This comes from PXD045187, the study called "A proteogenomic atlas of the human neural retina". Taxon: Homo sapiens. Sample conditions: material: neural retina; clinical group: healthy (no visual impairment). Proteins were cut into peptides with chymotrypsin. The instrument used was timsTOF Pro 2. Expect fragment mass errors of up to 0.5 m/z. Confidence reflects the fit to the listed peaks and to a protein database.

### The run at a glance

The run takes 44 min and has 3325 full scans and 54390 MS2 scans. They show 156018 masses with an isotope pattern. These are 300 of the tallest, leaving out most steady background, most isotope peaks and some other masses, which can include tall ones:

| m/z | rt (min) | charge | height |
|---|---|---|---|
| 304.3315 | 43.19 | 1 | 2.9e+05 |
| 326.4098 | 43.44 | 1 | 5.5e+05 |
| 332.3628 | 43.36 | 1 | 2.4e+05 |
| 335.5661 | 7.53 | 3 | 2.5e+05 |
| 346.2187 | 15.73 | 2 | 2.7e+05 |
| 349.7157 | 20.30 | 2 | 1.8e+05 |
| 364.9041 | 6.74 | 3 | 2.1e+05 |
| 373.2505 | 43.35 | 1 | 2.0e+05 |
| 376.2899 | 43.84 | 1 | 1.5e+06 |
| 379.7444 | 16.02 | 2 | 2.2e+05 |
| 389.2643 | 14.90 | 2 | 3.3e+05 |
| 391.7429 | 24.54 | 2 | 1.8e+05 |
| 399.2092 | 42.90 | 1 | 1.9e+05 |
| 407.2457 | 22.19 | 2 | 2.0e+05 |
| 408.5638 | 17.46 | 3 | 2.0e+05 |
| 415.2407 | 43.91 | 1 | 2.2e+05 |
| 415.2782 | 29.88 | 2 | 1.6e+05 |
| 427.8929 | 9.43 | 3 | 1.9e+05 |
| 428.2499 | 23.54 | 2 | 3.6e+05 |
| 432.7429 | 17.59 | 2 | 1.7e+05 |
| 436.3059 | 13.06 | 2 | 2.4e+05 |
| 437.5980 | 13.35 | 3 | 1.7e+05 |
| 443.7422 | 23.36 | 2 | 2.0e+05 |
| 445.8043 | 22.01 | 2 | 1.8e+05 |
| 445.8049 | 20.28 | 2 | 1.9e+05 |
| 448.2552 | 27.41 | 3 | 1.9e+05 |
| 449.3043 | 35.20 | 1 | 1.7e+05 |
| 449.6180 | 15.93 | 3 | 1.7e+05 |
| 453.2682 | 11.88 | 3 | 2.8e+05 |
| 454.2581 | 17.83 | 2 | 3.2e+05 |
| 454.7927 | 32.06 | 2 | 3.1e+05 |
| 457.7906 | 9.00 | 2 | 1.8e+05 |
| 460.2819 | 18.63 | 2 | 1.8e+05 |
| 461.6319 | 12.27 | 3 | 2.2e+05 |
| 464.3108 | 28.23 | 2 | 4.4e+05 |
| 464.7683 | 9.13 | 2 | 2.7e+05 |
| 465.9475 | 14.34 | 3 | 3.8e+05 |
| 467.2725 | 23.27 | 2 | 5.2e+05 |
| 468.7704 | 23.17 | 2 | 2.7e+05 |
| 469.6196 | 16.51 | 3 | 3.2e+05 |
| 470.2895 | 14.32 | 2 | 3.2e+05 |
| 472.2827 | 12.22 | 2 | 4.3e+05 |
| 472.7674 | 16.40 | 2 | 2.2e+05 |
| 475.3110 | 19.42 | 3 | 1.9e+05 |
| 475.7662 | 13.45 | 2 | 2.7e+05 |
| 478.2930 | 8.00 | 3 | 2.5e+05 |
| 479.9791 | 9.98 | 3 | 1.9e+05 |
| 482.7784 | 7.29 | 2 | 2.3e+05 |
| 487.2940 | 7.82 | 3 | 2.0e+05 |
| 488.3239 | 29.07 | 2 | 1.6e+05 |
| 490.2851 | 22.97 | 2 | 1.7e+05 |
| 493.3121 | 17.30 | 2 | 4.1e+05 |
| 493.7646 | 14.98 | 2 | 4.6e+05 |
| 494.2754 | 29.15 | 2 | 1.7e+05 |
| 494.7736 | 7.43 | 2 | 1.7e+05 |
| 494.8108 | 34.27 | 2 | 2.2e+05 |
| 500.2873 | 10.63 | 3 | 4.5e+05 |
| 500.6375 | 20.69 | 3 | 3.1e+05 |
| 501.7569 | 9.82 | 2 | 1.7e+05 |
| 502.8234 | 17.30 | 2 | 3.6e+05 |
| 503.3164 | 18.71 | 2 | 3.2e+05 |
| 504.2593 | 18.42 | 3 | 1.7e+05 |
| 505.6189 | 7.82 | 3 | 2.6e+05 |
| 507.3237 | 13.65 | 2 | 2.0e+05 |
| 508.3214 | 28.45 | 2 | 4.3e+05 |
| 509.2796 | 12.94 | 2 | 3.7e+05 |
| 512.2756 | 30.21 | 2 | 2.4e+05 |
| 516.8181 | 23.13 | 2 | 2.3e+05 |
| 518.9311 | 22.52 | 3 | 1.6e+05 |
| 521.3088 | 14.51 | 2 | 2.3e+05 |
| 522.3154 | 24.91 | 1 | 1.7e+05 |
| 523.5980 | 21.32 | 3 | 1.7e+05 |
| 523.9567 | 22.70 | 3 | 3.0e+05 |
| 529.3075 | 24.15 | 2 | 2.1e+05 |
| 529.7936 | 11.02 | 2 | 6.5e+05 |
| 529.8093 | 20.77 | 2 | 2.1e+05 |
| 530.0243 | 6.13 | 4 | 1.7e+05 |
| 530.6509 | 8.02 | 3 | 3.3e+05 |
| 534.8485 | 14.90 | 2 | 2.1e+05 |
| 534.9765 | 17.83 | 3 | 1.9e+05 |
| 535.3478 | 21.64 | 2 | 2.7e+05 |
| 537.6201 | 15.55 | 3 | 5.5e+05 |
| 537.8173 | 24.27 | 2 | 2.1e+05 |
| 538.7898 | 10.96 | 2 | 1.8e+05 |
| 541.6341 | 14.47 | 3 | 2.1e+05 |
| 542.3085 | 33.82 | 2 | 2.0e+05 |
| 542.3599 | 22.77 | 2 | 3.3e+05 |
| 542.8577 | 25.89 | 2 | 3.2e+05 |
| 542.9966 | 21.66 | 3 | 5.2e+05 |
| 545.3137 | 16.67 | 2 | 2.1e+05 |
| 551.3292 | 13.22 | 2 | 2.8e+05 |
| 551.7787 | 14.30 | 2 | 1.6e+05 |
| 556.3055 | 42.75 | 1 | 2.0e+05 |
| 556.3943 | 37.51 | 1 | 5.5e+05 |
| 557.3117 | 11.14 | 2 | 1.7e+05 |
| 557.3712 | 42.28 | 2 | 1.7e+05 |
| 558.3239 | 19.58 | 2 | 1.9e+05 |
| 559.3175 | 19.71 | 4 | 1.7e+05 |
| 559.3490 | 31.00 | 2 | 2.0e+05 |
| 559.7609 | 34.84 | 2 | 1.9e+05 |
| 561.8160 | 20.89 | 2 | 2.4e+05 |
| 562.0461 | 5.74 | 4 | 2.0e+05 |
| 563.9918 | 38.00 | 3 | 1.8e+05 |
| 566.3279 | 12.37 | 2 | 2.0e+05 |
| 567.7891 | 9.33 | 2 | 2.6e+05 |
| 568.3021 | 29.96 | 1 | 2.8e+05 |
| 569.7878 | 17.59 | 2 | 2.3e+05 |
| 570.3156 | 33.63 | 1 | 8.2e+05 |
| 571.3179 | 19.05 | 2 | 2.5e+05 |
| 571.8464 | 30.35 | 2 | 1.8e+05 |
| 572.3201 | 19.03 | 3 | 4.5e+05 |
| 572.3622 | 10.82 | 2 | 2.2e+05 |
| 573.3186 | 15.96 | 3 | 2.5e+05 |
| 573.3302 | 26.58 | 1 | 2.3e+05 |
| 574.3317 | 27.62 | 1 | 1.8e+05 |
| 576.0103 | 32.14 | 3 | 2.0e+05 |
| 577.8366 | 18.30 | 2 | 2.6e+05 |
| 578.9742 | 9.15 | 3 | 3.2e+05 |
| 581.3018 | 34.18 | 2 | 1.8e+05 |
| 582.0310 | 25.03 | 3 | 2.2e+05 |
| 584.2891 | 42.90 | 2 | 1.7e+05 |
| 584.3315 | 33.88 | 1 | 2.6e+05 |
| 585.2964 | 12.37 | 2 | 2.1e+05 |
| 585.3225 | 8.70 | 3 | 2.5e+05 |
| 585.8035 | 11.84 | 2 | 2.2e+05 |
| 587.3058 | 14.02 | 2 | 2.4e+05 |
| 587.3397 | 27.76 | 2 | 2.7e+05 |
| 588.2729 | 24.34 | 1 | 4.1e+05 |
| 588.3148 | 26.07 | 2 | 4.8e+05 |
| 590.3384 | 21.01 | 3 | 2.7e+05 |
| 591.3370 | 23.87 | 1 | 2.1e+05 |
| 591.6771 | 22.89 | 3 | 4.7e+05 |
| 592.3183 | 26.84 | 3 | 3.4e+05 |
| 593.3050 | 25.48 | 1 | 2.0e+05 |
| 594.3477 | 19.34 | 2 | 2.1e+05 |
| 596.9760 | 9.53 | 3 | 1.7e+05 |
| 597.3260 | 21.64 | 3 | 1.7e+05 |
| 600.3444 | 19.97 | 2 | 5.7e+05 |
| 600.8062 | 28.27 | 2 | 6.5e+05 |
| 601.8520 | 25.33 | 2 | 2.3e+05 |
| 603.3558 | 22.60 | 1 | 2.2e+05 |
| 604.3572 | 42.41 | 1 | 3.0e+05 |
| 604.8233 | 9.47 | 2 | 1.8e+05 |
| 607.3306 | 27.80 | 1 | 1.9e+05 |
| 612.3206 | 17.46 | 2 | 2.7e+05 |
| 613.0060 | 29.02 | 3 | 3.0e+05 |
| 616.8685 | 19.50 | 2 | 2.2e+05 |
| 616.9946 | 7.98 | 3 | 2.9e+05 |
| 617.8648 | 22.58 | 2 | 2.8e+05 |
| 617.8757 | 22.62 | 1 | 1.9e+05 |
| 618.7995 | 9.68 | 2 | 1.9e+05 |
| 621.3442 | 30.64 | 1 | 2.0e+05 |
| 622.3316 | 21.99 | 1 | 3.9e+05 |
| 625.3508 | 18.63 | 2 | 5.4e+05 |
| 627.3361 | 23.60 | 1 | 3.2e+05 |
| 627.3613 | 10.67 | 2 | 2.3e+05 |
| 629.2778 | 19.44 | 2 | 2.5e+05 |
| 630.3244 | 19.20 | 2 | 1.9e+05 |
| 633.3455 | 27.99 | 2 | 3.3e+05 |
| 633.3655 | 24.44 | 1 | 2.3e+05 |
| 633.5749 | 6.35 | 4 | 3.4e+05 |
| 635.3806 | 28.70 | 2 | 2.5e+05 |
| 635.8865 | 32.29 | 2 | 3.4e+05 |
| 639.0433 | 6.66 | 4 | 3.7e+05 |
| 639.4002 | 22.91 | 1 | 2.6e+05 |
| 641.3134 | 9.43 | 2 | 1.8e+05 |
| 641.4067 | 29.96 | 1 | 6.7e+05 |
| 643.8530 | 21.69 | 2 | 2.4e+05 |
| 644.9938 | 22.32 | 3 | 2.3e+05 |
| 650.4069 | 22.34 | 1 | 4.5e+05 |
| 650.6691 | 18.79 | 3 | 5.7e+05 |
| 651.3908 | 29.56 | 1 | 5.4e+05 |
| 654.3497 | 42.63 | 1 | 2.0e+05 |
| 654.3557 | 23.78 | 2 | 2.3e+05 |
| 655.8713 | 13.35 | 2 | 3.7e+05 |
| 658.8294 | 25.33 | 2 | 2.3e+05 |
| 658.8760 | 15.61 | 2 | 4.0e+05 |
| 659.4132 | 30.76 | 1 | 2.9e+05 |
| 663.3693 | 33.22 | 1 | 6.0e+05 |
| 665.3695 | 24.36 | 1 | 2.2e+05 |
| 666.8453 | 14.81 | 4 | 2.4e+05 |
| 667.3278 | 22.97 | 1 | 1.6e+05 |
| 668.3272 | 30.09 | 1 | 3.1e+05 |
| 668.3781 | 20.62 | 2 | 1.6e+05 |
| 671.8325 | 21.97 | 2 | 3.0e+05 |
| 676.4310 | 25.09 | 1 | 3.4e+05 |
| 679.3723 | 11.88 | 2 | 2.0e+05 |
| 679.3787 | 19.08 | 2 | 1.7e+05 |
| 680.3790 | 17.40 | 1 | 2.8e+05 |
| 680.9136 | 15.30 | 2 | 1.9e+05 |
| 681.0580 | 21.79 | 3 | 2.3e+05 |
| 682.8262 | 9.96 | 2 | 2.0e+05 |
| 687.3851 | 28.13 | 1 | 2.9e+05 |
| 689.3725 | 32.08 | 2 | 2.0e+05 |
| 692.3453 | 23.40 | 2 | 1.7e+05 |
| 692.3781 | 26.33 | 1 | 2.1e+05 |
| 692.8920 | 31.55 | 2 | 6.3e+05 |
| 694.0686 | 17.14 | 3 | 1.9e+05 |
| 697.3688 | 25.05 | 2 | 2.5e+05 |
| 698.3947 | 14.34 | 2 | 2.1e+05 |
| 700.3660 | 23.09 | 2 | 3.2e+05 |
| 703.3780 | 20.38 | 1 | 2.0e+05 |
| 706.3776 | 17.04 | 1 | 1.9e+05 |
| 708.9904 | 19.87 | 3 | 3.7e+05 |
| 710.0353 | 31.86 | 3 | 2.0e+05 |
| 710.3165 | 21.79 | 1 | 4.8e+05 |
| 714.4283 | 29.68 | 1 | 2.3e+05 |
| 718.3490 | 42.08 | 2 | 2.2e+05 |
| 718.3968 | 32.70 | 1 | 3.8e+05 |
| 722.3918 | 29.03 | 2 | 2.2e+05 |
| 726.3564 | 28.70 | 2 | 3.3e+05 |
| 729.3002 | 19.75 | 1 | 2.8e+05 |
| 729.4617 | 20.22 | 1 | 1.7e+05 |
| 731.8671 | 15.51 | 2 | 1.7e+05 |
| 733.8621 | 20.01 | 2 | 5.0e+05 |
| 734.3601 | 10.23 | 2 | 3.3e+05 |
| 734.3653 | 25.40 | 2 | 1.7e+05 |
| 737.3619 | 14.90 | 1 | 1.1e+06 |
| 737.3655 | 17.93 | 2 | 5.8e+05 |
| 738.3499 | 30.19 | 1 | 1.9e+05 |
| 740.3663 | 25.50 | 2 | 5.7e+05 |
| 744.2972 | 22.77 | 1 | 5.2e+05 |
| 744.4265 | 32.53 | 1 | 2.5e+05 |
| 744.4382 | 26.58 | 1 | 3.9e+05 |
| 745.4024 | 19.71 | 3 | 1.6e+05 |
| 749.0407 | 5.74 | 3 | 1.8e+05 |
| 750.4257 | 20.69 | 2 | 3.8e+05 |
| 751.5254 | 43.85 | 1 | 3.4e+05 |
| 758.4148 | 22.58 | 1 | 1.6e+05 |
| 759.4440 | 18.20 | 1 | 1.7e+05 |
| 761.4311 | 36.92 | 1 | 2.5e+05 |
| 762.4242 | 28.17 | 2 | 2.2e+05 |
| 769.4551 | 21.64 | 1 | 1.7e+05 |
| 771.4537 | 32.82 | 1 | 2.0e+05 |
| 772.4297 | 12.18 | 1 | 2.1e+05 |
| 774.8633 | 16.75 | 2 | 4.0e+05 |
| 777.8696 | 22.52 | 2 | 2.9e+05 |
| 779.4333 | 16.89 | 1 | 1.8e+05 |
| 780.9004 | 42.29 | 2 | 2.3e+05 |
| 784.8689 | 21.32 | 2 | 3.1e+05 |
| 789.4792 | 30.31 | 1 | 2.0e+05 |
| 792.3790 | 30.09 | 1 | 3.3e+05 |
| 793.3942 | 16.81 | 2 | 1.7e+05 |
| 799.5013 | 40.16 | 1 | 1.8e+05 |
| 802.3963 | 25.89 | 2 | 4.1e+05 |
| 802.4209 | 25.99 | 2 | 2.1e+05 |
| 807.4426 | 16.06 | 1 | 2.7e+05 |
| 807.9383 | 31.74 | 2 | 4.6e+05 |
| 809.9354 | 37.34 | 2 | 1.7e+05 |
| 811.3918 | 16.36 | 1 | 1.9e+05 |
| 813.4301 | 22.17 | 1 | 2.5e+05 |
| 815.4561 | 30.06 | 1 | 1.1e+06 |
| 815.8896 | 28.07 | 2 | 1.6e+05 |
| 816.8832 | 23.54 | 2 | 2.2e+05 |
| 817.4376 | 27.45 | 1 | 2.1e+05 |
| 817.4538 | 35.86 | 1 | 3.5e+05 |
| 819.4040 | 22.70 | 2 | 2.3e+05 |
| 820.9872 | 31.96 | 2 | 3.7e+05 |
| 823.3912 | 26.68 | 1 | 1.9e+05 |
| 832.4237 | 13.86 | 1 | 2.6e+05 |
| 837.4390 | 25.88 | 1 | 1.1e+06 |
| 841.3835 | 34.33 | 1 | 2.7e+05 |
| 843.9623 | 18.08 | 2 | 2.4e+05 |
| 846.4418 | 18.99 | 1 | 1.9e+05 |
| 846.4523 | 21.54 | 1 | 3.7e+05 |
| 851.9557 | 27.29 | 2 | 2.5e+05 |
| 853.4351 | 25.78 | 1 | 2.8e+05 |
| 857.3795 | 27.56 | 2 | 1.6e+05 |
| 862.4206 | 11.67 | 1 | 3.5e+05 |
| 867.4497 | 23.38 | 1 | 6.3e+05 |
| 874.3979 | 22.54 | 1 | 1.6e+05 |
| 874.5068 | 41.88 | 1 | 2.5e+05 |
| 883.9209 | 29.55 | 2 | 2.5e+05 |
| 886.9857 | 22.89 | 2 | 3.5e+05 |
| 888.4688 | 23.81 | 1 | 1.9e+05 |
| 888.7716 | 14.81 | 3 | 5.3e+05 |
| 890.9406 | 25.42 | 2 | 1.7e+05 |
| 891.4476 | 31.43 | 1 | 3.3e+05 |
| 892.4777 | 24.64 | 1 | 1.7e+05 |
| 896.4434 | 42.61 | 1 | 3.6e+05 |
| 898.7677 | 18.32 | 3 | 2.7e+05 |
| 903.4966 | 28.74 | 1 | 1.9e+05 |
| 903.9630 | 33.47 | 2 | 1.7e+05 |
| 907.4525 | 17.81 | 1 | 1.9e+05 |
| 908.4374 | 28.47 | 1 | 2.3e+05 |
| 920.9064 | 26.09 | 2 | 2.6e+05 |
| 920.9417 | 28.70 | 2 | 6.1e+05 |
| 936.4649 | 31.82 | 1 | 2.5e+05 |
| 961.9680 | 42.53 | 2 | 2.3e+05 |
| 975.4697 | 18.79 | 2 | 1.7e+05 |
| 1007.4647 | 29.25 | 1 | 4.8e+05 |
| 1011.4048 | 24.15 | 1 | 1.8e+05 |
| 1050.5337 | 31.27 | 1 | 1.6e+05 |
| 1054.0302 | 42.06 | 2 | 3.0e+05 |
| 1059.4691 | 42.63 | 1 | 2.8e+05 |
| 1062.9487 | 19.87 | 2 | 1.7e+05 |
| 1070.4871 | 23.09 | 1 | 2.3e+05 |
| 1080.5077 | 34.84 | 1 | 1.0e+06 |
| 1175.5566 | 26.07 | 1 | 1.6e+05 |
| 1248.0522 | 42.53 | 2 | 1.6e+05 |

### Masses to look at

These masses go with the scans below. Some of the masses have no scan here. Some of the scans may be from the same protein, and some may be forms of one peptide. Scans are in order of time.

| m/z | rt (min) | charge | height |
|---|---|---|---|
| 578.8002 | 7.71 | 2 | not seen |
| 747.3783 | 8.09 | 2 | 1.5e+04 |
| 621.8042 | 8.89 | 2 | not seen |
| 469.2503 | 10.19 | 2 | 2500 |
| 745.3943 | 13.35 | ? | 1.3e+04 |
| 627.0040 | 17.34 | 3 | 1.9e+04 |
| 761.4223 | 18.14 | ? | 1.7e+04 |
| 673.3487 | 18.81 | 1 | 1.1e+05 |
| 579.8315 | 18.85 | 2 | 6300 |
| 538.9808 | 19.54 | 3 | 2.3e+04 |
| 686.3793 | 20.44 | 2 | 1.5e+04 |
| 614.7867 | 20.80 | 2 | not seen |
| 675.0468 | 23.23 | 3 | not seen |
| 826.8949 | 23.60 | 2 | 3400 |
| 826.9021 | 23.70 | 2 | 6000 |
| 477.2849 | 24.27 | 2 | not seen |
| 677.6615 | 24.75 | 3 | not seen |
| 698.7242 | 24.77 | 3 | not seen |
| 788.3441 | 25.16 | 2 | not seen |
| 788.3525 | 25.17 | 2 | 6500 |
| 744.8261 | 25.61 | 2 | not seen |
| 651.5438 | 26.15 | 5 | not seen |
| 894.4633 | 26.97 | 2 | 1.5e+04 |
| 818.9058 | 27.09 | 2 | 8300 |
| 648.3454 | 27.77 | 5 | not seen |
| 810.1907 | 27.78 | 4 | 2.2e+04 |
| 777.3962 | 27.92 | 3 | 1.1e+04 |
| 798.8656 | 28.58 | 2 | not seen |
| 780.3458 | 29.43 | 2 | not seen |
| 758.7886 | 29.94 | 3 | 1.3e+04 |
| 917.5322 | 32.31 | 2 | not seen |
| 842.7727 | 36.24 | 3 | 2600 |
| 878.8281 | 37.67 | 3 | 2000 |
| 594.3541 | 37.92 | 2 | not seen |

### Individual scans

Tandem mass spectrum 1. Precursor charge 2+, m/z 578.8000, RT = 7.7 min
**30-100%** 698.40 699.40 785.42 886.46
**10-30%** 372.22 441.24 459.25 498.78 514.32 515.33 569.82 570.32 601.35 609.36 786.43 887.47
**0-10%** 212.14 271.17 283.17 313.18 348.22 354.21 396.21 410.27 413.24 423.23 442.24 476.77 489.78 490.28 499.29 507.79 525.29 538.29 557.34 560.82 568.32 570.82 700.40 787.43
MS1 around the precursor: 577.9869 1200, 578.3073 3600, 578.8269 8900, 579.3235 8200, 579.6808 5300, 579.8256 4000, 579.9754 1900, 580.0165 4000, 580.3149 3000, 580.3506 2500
Peptide: AAQTSPSPKAGAA
Assignment confidence: 99%
Peak assignments:
  514.32 y6
  601.35 y7
  698.40 y8
  785.42 y9
  886.46 y10
  507.79 y11++
  271.17 b3
  372.22 b4
  459.25 b5
  354.21 b4-H2O
  441.24 b5-H2O
  538.29 b6-H2O
  498.78 b11++ or y11-H2O++
  569.82 parent-H2O++
  515.33 y6 isotope
  699.40 y8 isotope
  786.43 y9 isotope
  887.47 y10 isotope

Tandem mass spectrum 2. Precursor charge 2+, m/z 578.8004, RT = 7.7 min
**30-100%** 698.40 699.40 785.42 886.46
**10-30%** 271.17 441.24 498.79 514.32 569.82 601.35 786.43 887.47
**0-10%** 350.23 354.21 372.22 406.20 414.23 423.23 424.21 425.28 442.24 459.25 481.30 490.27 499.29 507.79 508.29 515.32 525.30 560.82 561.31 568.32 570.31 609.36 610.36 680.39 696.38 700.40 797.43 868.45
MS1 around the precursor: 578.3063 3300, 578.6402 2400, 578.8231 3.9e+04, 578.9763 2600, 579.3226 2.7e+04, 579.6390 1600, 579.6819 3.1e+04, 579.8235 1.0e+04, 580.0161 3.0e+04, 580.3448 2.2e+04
The same precursor as scan 1 and at about the same time. Shared peaks include scan 1's b4, b5, y6, y7, y8, y9, y10 and y11++.
Peptide: AAQTSPSPKAGAA
Assignment confidence: 99%
Peak assignments:
  514.32 y6
  601.35 y7
  698.40 y8
  785.42 y9
  886.46 y10
  507.79 y11++
  271.17 b3
  372.22 b4
  459.25 b5
  680.39 y8-H2O
  354.21 b4-H2O
  441.24 b5-H2O
  498.79 b11++ or y11-H2O++
  569.82 parent-H2O++
  515.32 y6 isotope
  699.40 y8 isotope
  786.43 y9 isotope
  887.47 y10 isotope

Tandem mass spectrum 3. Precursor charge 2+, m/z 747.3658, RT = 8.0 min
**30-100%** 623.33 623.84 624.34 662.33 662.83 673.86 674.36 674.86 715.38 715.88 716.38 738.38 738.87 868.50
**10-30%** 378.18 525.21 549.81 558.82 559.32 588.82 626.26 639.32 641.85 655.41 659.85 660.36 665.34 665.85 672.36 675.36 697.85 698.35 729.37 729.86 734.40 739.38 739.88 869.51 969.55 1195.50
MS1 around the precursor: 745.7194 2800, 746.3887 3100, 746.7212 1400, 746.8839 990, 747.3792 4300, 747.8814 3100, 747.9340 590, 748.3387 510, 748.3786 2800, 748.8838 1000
Peptide: VAKEARNVTM[+15.9949]ETE
Assignment confidence: 99%
Peak assignments:
  378.18 y3
  525.21 y4
  626.26 y5
  1195.50 y10
  662.33 y11++
  697.85 y12++
  655.41 b6
  868.50 b8
  969.55 b9
  558.82 b10++
  623.33 b11++
  673.86 b12++
  738.38 parent-H2O++
  869.51 b8 isotope

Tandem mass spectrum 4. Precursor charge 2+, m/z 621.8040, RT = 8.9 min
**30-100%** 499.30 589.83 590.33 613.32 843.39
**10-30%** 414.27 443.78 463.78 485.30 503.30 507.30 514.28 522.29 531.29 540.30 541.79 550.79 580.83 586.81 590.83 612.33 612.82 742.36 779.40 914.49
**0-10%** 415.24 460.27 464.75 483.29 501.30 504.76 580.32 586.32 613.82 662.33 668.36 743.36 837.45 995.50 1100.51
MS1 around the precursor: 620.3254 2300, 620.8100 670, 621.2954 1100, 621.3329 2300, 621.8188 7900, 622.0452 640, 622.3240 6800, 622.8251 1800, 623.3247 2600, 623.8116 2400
Peptide: AAEKTKEGVM[+15.9949]Y
Assignment confidence: 99%
Peak assignments:
  485.30 y4
  742.36 y6
  843.39 y7
  1100.51 y9
  550.79 y9++
  586.32 y10++
  501.30 b5
  914.49 b9
  483.29 b5-H2O
  612.33 b6-NH3
  612.82 parent-H2O++

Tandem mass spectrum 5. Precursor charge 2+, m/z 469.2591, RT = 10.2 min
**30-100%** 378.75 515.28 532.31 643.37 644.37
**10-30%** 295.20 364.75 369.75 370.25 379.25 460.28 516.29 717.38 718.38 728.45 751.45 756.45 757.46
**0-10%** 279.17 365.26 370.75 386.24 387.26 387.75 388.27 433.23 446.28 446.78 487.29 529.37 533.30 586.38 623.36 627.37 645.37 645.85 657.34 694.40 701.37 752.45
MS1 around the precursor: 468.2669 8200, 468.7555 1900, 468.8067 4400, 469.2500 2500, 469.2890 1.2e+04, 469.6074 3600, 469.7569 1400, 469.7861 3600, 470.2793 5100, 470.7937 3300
Peptide: SRAAEKLY
Assignment confidence: 90%
Other candidates: RSTGLAGLY (prob. 5%)
More than one sequence is compatible with the scan.
Peak assignments under the best match:
  295.20 y2
  623.36 y5
  694.40 y6
  386.24 b4
  515.28 b5
  643.37 b6
  756.45 b7
  378.75 b7++
  487.29 a5
  728.45 a7
  460.28 parent-H2O++
  516.29 b5 isotope
  644.37 b6 isotope
  757.46 b7 isotope

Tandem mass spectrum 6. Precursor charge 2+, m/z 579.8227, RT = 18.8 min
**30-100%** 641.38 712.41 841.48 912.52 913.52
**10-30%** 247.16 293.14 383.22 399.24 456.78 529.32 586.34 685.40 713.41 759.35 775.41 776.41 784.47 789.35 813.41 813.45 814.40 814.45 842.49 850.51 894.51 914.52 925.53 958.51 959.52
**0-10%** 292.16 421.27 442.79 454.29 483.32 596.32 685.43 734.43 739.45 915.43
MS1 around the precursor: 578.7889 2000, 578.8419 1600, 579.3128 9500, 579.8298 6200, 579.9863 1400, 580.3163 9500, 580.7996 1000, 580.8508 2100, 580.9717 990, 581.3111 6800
Peptide: SIAKEGVVGAVE
Assignment confidence: 99%
Peak assignments:
  247.16 y2
  759.35 y8
  958.51 y10
  529.32 b5
  586.34 b6
  685.40 b7
  784.47 b8
  841.48 b9
  912.52 b10
  383.22 b4-NH3
  894.51 b10-H2O
  813.45 a9
  842.49 b9 isotope
  913.52 b10 isotope
  959.52 y10 isotope

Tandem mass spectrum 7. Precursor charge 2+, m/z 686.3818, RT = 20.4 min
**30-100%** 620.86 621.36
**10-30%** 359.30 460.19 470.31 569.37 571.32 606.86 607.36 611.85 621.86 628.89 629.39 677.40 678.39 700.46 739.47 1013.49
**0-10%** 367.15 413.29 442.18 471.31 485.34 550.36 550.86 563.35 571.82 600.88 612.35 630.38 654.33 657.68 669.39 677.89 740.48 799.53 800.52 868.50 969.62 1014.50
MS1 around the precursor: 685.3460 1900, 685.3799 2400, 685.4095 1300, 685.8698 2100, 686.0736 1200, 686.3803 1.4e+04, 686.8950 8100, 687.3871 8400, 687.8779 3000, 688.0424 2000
Peptide: DGTEGLVRGQKVL
Assignment confidence: 99%
Peak assignments:
  359.30 y3
  700.46 y6
  799.53 y7
  969.62 y9
  485.34 y9++
  628.89 y12++
  460.19 b5
  1013.49 b10
  571.32 b11++
  620.86 b12++
  470.31 y4-NH3
  442.18 b5-H2O
  654.33 b7-H2O
  868.50 b9-NH3
  677.40 parent-H2O++

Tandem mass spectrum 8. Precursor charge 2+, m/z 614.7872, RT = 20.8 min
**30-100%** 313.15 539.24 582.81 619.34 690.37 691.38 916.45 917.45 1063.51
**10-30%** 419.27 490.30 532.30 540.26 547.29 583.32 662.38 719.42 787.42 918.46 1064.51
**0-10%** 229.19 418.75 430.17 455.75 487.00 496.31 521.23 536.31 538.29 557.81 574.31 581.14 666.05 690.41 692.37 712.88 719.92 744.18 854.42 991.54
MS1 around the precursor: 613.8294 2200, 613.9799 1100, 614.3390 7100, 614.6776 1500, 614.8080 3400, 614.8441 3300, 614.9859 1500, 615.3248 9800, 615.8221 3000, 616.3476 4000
Peptide: APIHAEAPEFM[+15.9949]
Assignment confidence: 99%
Peak assignments:
  313.15 y2
  539.24 y4
  419.27 b4
  490.30 b5
  619.34 b6
  690.37 b7
  787.42 b8
  916.45 b9
  1063.51 b10
  532.30 b10++
  521.23 y4-H2O
  662.38 a7
  540.26 y4 isotope
  917.45 b9 isotope
  1064.51 b10 isotope

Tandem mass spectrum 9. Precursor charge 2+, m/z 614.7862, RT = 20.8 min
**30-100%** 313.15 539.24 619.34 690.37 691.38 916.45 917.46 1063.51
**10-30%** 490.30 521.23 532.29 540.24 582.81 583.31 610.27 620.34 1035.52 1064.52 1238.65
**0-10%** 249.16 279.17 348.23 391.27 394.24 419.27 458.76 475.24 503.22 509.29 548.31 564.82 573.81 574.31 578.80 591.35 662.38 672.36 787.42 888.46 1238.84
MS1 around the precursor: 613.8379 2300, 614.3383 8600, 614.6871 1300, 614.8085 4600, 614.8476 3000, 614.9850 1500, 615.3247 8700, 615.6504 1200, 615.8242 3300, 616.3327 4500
Same precursor as scan 8 and at about the same time. Shared peaks include that scan's b6, b7, b8, b9, b10, b10++, y2 and y4.
Peptide: APIHAEAPEFM[+15.9949]
Assignment confidence: 99%
Peak assignments:
  313.15 y2
  539.24 y4
  610.27 y5
  419.27 b4
  490.30 b5
  619.34 b6
  690.37 b7
  787.42 b8
  394.24 b8++
  916.45 b9
  458.76 b9++
  1063.51 b10
  532.29 b10++
  521.23 y4-H2O
  672.36 b7-H2O
  391.27 a4
  591.35 a6
  662.38 a7
  888.46 a9
  1035.52 a10
  540.24 y4 isotope
  620.34 b6 isotope
  691.38 b7 isotope
  917.46 b9 isotope
  1064.52 b10 isotope

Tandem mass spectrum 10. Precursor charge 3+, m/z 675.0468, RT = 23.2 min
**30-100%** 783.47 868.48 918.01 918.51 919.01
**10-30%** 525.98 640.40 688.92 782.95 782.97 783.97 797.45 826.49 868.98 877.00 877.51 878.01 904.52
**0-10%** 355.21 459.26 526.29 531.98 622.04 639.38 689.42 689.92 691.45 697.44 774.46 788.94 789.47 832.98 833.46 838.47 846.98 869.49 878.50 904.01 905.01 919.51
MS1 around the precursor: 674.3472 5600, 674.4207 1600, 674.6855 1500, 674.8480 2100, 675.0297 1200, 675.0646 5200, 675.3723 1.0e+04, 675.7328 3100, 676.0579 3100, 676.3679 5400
Peptide: AAQTSPSPKAGAATGRIVAVIG
Assignment confidence: 90%
Peak assignments:
  782.97 y17++
  826.49 y18++
  877.00 y19++
  459.26 b5
  832.98 b18++
  918.51 b20++
  868.48 b9 or b19++

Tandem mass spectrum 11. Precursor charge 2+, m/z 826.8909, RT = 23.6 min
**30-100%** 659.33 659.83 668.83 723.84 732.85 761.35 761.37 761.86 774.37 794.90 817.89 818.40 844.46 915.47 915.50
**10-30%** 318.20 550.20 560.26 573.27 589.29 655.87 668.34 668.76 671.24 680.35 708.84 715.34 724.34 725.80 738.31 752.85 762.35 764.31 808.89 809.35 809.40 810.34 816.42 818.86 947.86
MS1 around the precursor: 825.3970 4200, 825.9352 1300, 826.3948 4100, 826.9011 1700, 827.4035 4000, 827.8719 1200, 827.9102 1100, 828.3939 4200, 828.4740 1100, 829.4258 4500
Peptide: GESTVRTIAM[+15.9949]DGTEGL
Assignment confidence: 90%
Peak assignments:
  318.20 y3
  738.31 y7
  809.35 y8
  844.46 b8
  915.47 b9
  732.85 b14++
  761.35 b15++
  573.27 y6-H2O
  817.89 parent-H2O++

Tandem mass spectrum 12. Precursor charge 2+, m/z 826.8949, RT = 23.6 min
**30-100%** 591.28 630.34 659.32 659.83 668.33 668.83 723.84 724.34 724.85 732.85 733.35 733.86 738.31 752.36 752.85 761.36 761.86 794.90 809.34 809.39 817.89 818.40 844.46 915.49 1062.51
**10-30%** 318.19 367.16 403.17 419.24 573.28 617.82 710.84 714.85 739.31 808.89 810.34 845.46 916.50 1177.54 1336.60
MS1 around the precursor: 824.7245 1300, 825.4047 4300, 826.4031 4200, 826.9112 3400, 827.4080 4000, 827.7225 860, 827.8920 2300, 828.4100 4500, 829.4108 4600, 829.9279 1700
The same precursor as scan 11 and at about the same time. Shared peaks include scan 11's b8, b9, b14++, b15++, y3, y7 and y8.
Peptide: GESTVRTIAM[+15.9949]DGTEGL
Assignment confidence: 99%
Peak assignments:
  318.19 y3
  419.24 y4
  591.28 y6
  738.31 y7
  809.34 y8
  630.34 b6
  844.46 b8
  915.49 b9
  1062.51 b10
  1177.54 b11
  617.82 b12++
  668.33 b13++
  732.85 b14++
  761.36 b15++
  573.28 y6-H2O
  817.89 parent-H2O++
  739.31 y7 isotope
  845.46 b8 isotope
  916.50 b9 isotope

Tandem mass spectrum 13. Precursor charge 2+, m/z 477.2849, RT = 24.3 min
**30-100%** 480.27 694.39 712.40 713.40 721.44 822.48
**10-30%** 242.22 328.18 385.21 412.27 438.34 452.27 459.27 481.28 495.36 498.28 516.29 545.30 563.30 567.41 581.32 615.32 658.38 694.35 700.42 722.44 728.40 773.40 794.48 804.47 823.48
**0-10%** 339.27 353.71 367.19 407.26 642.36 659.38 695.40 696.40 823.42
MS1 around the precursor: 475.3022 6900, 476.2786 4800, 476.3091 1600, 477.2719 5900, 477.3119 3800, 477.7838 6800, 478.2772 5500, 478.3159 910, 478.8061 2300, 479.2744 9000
Peptide: KIPVGPETL
Assignment confidence: 99%
Peak assignments:
  459.27 y4
  516.29 y5
  615.32 y6
  712.40 y7
  242.22 b2
  339.27 b3
  438.34 b4
  495.36 b5
  721.44 b7
  822.48 b8
  498.28 y5-H2O
  694.35 y7-H2O
  804.47 b8-H2O
  794.48 a8
  713.40 y7 isotope
  722.44 b7 isotope
  823.42 b8 isotope

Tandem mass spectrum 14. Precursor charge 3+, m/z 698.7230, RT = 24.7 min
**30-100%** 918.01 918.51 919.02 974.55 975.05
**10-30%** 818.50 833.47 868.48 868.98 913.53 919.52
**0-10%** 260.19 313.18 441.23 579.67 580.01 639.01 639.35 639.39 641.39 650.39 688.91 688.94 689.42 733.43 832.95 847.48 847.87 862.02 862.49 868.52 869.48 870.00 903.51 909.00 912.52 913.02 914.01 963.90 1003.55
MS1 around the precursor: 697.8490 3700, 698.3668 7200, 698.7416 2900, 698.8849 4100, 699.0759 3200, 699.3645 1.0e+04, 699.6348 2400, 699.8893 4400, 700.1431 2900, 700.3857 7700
Compared with scan 10, the neutral mass is about 71.03 Da heavier. The peaks in common include scan 10's b18++ and b20++. Shifted by that mass, divided by the ion's charge: that scan's y17++ to 818.50 (y18++ here), y18++ to 862.02 (y19++ here), y19++ to 912.52 (y20++ here).
Peptide: AAQTSPSPKAGAATGRIVAVIGA
Assignment confidence: 90%
Peak assignments:
  260.19 y3
  818.50 y18++
  862.02 y19++
  912.52 y20++
  832.95 b18++
  918.01 b20++
  974.55 b21++
  441.23 b5-H2O
  868.48 b9 or b19++

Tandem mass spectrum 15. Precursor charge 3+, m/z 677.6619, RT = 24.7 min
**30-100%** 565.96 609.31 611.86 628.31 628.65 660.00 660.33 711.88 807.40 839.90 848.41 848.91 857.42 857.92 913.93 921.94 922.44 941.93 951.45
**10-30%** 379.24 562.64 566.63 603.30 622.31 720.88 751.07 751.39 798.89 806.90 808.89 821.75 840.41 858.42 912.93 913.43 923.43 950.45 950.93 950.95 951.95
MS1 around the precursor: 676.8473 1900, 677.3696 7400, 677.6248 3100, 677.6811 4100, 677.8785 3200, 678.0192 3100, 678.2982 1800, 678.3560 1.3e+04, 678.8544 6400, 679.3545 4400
Relative to scan 12, this peptide measures about 378.19 Da heavier. Moved by the same mass, divided by the ion's charge: scan 12's b12++ to 806.90 (b15++ here), b13++ to 857.42 (b16++ here), b14++ to 921.94 (b17++ here), b15++ to 950.93 (b18++ here).
Peptide: QHLGESTVRTIAM[+15.9949]DGTEGL
Assignment confidence: 99%
Peak assignments:
  922.44 y9
  951.95 y18++
  379.24 b3
  611.86 b11++
  720.88 b13++
  806.90 b15++
  857.42 b16++
  921.94 b17++
  950.93 b18++
  912.93 b17-H2O++
  923.43 y9 isotope

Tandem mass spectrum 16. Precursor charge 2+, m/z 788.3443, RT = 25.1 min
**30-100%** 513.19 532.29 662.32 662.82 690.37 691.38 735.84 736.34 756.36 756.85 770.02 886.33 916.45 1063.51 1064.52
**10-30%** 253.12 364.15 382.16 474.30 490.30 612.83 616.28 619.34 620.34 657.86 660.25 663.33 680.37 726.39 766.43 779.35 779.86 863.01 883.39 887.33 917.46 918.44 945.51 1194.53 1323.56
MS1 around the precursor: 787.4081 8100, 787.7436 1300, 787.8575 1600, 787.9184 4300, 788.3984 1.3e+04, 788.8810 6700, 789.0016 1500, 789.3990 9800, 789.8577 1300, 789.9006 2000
Against scan 8, the neutral mass is about 347.11 Da heavier. Recurring here: that scan's b5, b6, b7, b9, b10 and b10++. Shifted by that mass: that scan's y2 to 660.25 (y5 here), y4 to 886.33 (y7 here).
Peptide: APIHAEAPEFMEM[+15.9949]S
Assignment confidence: 99%
Peak assignments:
  253.12 y2
  382.16 y3
  513.19 y4
  660.25 y5
  886.33 y7
  490.30 b5
  619.34 b6
  690.37 b7
  916.45 b9
  1063.51 b10
  532.29 b10++
  1194.53 b11
  1323.56 b12
  662.32 b12++
  735.84 b13++
  364.15 y3-H2O
  779.35 parent-H2O++
  691.38 b7 isotope
  887.33 y7 isotope
  917.46 b9 isotope
  1064.52 b10 isotope

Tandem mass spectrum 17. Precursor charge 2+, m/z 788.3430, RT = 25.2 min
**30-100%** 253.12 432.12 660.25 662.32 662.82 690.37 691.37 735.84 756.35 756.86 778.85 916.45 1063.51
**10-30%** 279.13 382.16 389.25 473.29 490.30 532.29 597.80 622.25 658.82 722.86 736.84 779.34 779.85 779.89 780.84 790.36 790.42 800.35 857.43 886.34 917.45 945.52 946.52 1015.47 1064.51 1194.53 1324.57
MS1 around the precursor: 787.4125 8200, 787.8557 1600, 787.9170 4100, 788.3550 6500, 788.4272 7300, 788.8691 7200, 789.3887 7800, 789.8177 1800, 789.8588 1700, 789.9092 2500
The same precursor as scan 16 and at about the same time. Shared peaks include that scan's b10++, b11, b12++, b13++, y2, y3, y5 and y7.
Peptide: APIHAEAPEFMEM[+15.9949]S
Assignment confidence: 99%
Peak assignments:
  253.12 y2
  382.16 y3
  660.25 y5
  886.34 y7
  490.30 b5
  690.37 b7
  916.45 b9
  1063.51 b10
  532.29 b10++
  1194.53 b11
  597.80 b11++
  662.32 b12++
  735.84 b13++
  473.29 b5-NH3
  778.85 parent-H2O++
  691.37 b7 isotope
  917.45 b9 isotope
  1064.51 b10 isotope

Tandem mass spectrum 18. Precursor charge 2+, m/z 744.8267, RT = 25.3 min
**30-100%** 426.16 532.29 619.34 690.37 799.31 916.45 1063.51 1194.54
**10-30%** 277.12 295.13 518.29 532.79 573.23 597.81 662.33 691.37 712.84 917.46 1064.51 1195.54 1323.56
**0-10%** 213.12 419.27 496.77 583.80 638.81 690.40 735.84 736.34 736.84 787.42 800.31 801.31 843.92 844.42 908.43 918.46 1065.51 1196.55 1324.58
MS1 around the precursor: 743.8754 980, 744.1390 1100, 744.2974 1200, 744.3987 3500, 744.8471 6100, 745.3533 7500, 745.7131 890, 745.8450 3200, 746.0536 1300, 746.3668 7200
Compared with scan 17, this peptide measures about 87.03 Da lighter. Shared peaks include scan 17's b7, b9, b10, b10++, b11 and b11++. Shifted by that mass: scan 17's y3 to 295.13 (y2 here), y5 to 573.23 (y4 here), y7 to 799.31 (y6 here).
Peptide: APIHAEAPEFMEM[+15.9949]
Assignment confidence: 99%
Peak assignments:
  295.13 y2
  426.16 y3
  573.23 y4
  799.31 y6
  419.27 b4
  619.34 b6
  690.37 b7
  787.42 b8
  916.45 b9
  1063.51 b10
  532.29 b10++
  1194.54 b11
  597.81 b11++
  1323.56 b12
  277.12 y2-H2O
  662.33 a7 or b12++
  735.84 parent-H2O++
  800.31 y6 isotope
  917.46 b9 isotope
  1064.51 b10 isotope
  1195.54 b11 isotope
  1324.58 b12 isotope

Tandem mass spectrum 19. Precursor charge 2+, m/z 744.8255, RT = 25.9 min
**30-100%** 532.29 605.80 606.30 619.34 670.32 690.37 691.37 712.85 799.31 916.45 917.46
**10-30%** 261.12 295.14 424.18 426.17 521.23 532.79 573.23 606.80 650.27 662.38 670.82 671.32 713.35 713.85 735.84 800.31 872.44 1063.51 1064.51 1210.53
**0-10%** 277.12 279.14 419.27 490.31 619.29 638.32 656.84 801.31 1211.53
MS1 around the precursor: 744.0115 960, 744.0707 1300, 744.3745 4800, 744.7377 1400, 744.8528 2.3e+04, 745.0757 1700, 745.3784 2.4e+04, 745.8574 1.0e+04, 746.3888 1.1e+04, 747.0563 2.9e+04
Same precursor as scan 18. A modification may sit on another residue here, which would move the fragments between the two sites. Recurring here: that scan's b6, b7, b9, b10, b10++, y3, y4 and y6.
Peptide: APIHAEAPEFM[+15.9949]EM
Assignment confidence: 99%
Peak assignments:
  279.14 y2
  426.17 y3
  573.23 y4
  799.31 y6
  419.27 b4
  490.31 b5
  619.34 b6
  690.37 b7
  916.45 b9
  1063.51 b10
  532.29 b10++
  1210.53 b11
  605.80 b11++
  670.32 b12++
  261.12 y2-H2O
  662.38 a7
  735.84 parent-H2O++
  691.37 b7 isotope
  800.31 y6 isotope
  1064.51 b10 isotope
  1211.53 b11 isotope

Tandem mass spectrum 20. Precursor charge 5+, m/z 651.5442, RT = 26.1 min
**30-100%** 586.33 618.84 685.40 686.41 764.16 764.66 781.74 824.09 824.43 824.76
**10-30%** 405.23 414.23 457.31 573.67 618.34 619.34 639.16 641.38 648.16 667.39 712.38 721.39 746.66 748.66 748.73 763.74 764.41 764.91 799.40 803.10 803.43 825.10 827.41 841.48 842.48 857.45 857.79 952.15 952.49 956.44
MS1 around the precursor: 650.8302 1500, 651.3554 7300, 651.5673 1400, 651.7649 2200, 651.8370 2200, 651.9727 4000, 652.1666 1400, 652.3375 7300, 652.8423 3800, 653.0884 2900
Against scan 6, the neutral mass is about 2095.05 Da heavier. Shared peaks include that scan's b6, b7 and b9.
Peptide: SIAKEGVVGAVEKTKQGVTEAAEKTKEGVM[+15.9949]Y
Assignment confidence: 90%
Peak assignments:
  781.74 y21+++
  824.09 y23+++
  857.45 y24+++
  952.49 y27+++
  586.33 b6
  685.40 b7
  841.48 b9
  667.39 b7-H2O
  648.16 parent-H2O^5
  686.41 b7 isotope

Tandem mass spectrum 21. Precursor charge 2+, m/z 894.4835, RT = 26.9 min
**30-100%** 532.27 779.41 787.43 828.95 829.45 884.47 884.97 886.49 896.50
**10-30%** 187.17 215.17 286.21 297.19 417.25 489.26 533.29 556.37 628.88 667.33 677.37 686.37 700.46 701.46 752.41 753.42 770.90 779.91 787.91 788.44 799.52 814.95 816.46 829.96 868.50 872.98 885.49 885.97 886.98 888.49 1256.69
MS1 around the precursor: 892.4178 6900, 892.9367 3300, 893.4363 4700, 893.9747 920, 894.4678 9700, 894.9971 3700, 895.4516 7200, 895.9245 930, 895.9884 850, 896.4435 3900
Against scan 7, this peptide measures about 416.20 Da heavier. The peaks in common include scan 7's y6, y7 and y12++. Moved by the same mass, divided by the ion's charge: scan 7's b11++ to 779.41 (b15++ here), b12++ to 828.95 (b16++ here).
Peptide: TIAMDGTEGLVRGQKVL
Assignment confidence: 99%
Peak assignments:
  700.46 y6
  799.52 y7
  1256.69 y12
  628.88 y12++
  686.37 y13++
  787.43 y15++
  215.17 b2
  286.21 b3
  417.25 b4
  532.27 b5
  779.41 b15++
  828.95 b16++
  677.37 y13-H2O++
  187.17 a2

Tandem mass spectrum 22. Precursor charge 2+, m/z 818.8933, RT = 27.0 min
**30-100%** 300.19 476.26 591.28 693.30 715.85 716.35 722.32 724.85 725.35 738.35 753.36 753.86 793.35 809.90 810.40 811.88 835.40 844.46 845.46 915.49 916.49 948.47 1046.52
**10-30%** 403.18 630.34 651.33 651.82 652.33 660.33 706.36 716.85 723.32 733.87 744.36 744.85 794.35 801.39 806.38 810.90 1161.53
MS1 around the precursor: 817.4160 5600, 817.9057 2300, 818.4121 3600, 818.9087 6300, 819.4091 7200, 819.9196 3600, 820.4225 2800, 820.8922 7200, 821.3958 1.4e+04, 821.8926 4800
Against scan 11, the neutral mass is about 16.00 Da lighter. Recurring here: scan 11's b8 and b9. Moved by the same mass, divided by the ion's charge: scan 11's b14++ to 724.85, b15++ to 753.36, y7 to 722.32, y8 to 793.35.
Peptide: GESTVRTIAMDGTEGL
Assignment confidence: 99%
Peak assignments:
  476.26 y5
  591.28 y6
  722.32 y7
  793.35 y8
  630.34 b6
  844.46 b8
  915.49 b9
  1046.52 b10
  1161.53 b11
  660.33 b13++
  724.85 b14++
  753.36 b15++
  809.90 parent-H2O++
  723.32 y7 isotope
  794.35 y8 isotope
  845.46 b8 isotope
  916.49 b9 isotope

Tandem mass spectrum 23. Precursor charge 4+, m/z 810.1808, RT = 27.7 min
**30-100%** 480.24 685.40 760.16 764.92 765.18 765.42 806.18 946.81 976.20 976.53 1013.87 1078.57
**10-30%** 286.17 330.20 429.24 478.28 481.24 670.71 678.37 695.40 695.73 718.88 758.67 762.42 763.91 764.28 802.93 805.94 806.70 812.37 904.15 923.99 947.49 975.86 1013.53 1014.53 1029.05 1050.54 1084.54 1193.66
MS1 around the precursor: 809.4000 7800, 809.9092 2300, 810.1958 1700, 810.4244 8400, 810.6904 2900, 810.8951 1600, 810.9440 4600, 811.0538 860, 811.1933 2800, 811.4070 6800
Peptide: SIAKEGVVGAVEKTKQGVTEAAEKTKEGVMY
Assignment confidence: 90%
Peak assignments:
  478.28 y8++
  1084.54 y9
  678.37 y12++
  904.15 y26+++
  946.81 y27+++
  685.40 b7
  695.40 b21+++
  718.88 b22+++
  923.99 b27+++
  976.20 b29+++
  805.94 parent-H2O++++

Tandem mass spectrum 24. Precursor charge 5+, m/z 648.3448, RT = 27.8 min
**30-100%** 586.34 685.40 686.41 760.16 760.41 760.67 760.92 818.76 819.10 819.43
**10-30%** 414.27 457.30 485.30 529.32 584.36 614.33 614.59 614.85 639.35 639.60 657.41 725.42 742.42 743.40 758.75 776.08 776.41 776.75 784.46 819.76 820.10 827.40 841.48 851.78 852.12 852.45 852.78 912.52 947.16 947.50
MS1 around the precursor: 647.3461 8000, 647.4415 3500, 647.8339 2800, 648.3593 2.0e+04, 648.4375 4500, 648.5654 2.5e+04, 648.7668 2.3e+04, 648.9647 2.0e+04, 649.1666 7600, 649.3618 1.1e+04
Against scan 20, the neutral mass is about 16.00 Da lighter. The peaks in common include scan 20's b6, b7 and b9. Moved by the same mass, divided by the ion's charge: that scan's y21+++ to 776.41, y23+++ to 819.10, y24+++ to 852.12, y27+++ to 947.16.
Peptide: SIAKEGVVGAVEKTKQGVTEAAEKTKEGVMY
Assignment confidence: 90%
Peak assignments:
  827.40 y7
  414.27 y7++
  743.40 y20+++
  776.41 y21+++
  819.10 y23+++
  852.12 y24+++
  947.16 y27+++
  529.32 b5
  586.34 b6
  685.40 b7
  784.46 b8
  841.48 b9
  912.52 b10
  657.41 a7 or y18+++
  686.41 b7 isotope

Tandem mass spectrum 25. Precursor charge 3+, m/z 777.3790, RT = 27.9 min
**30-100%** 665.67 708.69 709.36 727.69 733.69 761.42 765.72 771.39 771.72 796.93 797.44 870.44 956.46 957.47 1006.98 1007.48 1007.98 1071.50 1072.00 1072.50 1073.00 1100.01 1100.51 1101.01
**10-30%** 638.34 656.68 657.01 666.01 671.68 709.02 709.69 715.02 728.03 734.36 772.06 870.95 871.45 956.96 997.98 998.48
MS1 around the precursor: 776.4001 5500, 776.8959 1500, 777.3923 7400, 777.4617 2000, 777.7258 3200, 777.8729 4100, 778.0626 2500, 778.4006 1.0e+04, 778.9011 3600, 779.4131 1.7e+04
Against scan 15, this peptide measures about 299.15 Da heavier. Shifted by that mass, divided by the ion's charge: scan 15's b11++ to 761.42 (b14++ here), b13++ to 870.44 (b16++ here), b15++ to 956.46 (b18++ here), b16++ to 1006.98 (b19++ here), b17++ to 1072.00 (b20++ here).
Peptide: EVAQHLGESTVRTIAM[+15.9949]DGTEGL
Assignment confidence: 90%
Peak assignments:
  761.42 b14++
  796.93 b15++
  870.44 b16++
  956.46 b18++
  638.34 b18+++
  1006.98 b19++
  1072.00 b20++
  715.02 b20+++
  1100.01 b21++
  997.98 b19-H2O++
  771.39 parent-H2O+++

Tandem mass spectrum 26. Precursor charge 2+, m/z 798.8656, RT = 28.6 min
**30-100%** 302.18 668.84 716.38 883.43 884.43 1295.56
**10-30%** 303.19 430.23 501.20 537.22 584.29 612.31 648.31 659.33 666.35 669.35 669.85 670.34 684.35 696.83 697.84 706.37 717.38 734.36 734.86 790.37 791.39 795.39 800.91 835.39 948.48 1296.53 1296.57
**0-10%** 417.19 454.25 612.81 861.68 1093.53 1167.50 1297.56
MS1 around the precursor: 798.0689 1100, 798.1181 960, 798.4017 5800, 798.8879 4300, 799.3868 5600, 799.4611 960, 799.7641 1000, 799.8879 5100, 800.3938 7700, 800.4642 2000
Peptide: DVSDSGQLEHVQPW
Assignment confidence: 98%
Peak assignments:
  430.23 y3
  666.35 y5
  795.39 y6
  1093.53 y9
  417.19 b4
  1167.50 b11
  584.29 b11++
  696.83 b13++
  302.18 y2 or b3
  1295.56 y11 or b12

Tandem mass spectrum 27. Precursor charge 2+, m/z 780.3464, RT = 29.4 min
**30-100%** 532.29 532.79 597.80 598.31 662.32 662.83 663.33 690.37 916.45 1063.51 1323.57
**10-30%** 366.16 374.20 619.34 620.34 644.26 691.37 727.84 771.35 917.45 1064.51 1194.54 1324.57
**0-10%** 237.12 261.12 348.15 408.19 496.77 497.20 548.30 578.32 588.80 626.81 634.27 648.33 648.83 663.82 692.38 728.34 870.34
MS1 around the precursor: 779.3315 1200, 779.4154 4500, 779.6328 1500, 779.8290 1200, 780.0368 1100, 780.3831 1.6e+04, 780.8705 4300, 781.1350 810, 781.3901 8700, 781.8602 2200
Compared with scan 17, this peptide measures about 15.99 Da lighter. Recurring here: scan 17's b7, b9, b10, b10++, b11 and b11++. Shifted by that mass, divided by the ion's charge: that scan's b13++ to 727.84, y2 to 237.12, y3 to 366.16, y5 to 644.26, y7 to 870.34.
Peptide: APIHAEAPEFMEMS
Assignment confidence: 99%
Peak assignments:
  237.12 y2
  366.16 y3
  497.20 y4
  644.26 y5
  870.34 y7
  619.34 b6
  690.37 b7
  916.45 b9
  1063.51 b10
  532.29 b10++
  1194.54 b11
  597.80 b11++
  1323.57 b12
  727.84 b13++
  348.15 y3-H2O
  588.80 b11-H2O++
  662.32 b12++ or a7
  771.35 parent-H2O++
  620.34 b6 isotope
  691.37 b7 isotope
  917.45 b9 isotope
  1064.51 b10 isotope
  1324.57 b12 isotope

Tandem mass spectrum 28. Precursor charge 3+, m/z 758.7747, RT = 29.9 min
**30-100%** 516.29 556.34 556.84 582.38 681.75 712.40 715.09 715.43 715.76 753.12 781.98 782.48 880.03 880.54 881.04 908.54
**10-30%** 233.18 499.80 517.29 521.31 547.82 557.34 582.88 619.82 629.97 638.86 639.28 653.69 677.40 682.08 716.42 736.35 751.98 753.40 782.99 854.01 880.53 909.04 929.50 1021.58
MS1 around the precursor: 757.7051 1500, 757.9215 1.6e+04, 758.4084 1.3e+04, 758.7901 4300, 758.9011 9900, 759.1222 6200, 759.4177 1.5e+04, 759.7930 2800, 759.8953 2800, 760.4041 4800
Peptide: VRGQKVLDSGAPIKIPVGPETL
Assignment confidence: 90%
Peak assignments:
  233.18 y2
  516.29 y5
  712.40 y7
  582.38 y11++
  556.34 b11++
  781.98 b15++
  880.03 b17++
  908.54 b18++
  1021.58 b20++
  681.75 b20+++
  715.43 b21+++
  753.12 parent-H2O+++
  517.29 y5 isotope

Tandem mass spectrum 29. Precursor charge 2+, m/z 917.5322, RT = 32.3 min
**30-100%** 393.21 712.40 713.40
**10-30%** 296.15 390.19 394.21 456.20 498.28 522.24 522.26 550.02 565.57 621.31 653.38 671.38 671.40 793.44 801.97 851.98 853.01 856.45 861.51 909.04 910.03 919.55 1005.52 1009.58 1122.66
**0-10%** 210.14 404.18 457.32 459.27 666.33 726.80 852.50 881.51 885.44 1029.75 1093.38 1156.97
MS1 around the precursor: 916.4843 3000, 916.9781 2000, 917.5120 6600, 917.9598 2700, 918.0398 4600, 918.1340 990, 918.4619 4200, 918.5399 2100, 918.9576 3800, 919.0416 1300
Compared with scan 13, this peptide measures about 880.49 Da heavier. Shared peaks include scan 13's y4 and y7. Moved by the same mass: scan 13's b2 to 1122.66 (b11 here).
Peptide: KVLDSGAPIKIPVGPETL
Assignment confidence: 90%
Peak assignments:
  459.27 y4
  712.40 y7
  456.20 b4
  671.38 b7
  881.51 b9
  1009.58 b10
  1122.66 b11
  851.98 b17++
  498.28 y5-H2O
  210.14 b2-H2O
  653.38 b7-H2O

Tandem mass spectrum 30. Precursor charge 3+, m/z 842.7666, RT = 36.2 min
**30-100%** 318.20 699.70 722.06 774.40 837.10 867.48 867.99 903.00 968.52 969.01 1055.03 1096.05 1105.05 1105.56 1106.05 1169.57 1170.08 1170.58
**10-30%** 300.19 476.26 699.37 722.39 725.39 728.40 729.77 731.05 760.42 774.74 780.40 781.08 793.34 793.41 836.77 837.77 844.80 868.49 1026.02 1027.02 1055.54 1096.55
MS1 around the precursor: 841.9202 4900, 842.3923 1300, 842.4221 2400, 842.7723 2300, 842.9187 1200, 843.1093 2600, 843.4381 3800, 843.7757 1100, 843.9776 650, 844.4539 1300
Compared with scan 22, this peptide measures about 889.51 Da heavier. Shared peaks include scan 22's y5, y7 and y8. Shifted by that mass, divided by the ion's charge: scan 22's b13++ to 1105.56 (b21++ here), b14++ to 1170.08 (b22++ here).
Peptide: VLEVAQHLGESTVRTIAMDGTEGL
Assignment confidence: 90%
Peak assignments:
  318.20 y3
  476.26 y5
  722.06 y7
  793.34 y8
  867.48 b16++
  903.00 b17++
  968.52 b18++
  1026.02 b19++
  1055.03 b20++
  1105.56 b21++
  1170.08 b22++
  780.40 b22+++
  300.19 y3-H2O
  760.42 b14++ or b7-NH3
  1096.55 b21-NH3++ or b21-H2O++
  837.10 parent-H2O+++

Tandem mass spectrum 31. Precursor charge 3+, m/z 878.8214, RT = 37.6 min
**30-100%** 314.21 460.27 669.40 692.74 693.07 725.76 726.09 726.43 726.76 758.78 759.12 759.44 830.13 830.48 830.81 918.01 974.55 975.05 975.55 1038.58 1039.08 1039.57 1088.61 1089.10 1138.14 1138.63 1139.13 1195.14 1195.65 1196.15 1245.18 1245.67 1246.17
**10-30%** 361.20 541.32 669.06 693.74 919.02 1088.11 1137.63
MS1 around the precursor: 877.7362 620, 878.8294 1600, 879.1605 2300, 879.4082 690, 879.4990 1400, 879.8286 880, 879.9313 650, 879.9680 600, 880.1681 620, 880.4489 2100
Compared with scan 14, this peptide measures about 540.30 Da heavier. Shared peaks include scan 14's b20++ and b21++. Shifted by that mass, divided by the ion's charge: that scan's y18++ to 1089.10 (y23++ here).
Peptide: AAQTSPSPKAGAATGRIVAVIGAVVDVQ
Assignment confidence: 90%
Peak assignments:
  361.20 y3
  460.27 y4
  1089.10 y23++
  1138.63 b13
  918.01 b20++
  974.55 b21++
  669.06 b22+++
  1038.58 b23++
  693.07 b23+++
  1088.11 b24++
  1138.14 b25++
  759.12 b25+++
  1195.65 b26++
  1245.18 b27++
  830.48 b27+++
  541.32 y5-H2O
  726.09 b24+++ or y23+++

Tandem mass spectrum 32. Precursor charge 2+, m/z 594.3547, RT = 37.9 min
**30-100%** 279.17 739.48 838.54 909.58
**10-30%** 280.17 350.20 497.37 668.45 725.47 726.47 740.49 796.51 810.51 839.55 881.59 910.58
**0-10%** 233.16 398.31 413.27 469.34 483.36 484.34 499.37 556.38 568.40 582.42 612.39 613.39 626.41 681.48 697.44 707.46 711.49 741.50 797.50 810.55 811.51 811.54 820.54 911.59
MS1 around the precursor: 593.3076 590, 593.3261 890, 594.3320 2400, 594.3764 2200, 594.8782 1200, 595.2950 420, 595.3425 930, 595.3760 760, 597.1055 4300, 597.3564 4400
Peptide: GIKVVDLLAPY
Assignment confidence: 99%
Peak assignments:
  279.17 y2
  350.20 y3
  398.31 b4
  497.37 b5
  612.39 b6
  725.47 b7
  838.54 b8
  909.58 b9
  707.46 b7-H2O
  820.54 b8-H2O
  469.34 a5
  697.44 a7
  810.51 a8
  881.59 a9
  613.39 b6 isotope
  726.47 b7 isotope
  839.55 b8 isotope
  910.58 b9 isotope

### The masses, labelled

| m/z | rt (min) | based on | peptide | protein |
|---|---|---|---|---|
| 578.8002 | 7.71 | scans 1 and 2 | AAQTSPSPKAGAA | ATP5F1B |
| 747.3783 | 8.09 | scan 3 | VAKEARNVTM[+15.9949]ETE | SRP9 |
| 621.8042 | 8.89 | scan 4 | AAEKTKEGVM[+15.9949]Y | SNCG |
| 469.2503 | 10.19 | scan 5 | SRAAEKLY | SRP9 |
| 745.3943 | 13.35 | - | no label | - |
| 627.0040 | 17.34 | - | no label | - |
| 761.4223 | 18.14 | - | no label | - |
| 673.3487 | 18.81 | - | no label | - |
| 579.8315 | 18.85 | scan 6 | SIAKEGVVGAVE | SNCG |
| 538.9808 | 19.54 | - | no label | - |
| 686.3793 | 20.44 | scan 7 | DGTEGLVRGQKVL | ATP5F1B |
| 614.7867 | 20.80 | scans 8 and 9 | APIHAEAPEFM[+15.9949] | ATP5F1B |
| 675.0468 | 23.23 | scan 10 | AAQTSPSPKAGAATGRIVAVIG | ATP5F1B |
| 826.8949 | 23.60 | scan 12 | GESTVRTIAM[+15.9949]DGTEGL | ATP5F1B |
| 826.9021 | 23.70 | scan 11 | GESTVRTIAM[+15.9949]DGTEGL | ATP5F1B |
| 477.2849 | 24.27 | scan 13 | KIPVGPETL | ATP5F1B |
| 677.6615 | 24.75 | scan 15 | QHLGESTVRTIAM[+15.9949]DGTEGL | ATP5F1B |
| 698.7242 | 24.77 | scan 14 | AAQTSPSPKAGAATGRIVAVIGA | ATP5F1B |
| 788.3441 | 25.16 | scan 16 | APIHAEAPEFMEM[+15.9949]S | ATP5F1B |
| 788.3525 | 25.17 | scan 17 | APIHAEAPEFMEM[+15.9949]S | ATP5F1B |
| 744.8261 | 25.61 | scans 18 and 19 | APIHAEAPEFMEM[+15.9949] | ATP5F1B |
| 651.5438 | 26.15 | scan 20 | SIAKEGVVGAVEKTKQGVTEAAEKTKEGVM[+15.9949]Y | SNCG |
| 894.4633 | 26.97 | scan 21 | TIAMDGTEGLVRGQKVL | ATP5F1B |
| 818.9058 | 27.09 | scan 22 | GESTVRTIAMDGTEGL | ATP5F1B |
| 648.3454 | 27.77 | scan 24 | SIAKEGVVGAVEKTKQGVTEAAEKTKEGVMY | SNCG |
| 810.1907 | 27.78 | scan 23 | SIAKEGVVGAVEKTKQGVTEAAEKTKEGVMY | SNCG |
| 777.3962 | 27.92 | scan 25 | EVAQHLGESTVRTIAM[+15.9949]DGTEGL | ATP5F1B |
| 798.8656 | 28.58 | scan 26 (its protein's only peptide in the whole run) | DVSDSGQLEHVQPW | PFKP (rests on one peptide) |
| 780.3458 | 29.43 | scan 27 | APIHAEAPEFMEMS | ATP5F1B |
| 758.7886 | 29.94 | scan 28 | VRGQKVLDSGAPIKIPVGPETL | ATP5F1B |
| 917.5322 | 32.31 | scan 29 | KVLDSGAPIKIPVGPETL | ATP5F1B |
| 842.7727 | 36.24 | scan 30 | VLEVAQHLGESTVRTIAMDGTEGL | ATP5F1B |
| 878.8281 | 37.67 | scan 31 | AAQTSPSPKAGAATGRIVAVIGAVVDVQ | ATP5F1B |
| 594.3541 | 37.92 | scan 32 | GIKVVDLLAPY | ATP5F1B |

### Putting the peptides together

- Scans 1, 2, 7, 8, 9, 10, 11, 12, 13, 14, 15, 16, 17, 18, 19, 21, 22, 25, 27, 28, 29, 30, 31 and 32: 17 peptides of ATP synthase F(1) complex subunit beta, mitochondrial (ATP5F1B, P06576). These scans cover residues 47-74, 96-141, 164-177 and 186-196 of its 529 residues.
- Scans 3 and 5: 2 peptides of Signal recognition particle 9 kDa protein (SRP9, P49458). These scans cover residues 11-18 and 74-86 of its 86 residues.
- Scans 4, 6, 20, 23 and 24: 3 peptides of Gamma-synuclein (SNCG, O76070). These scans cover residues 9-39 of its 127 residues.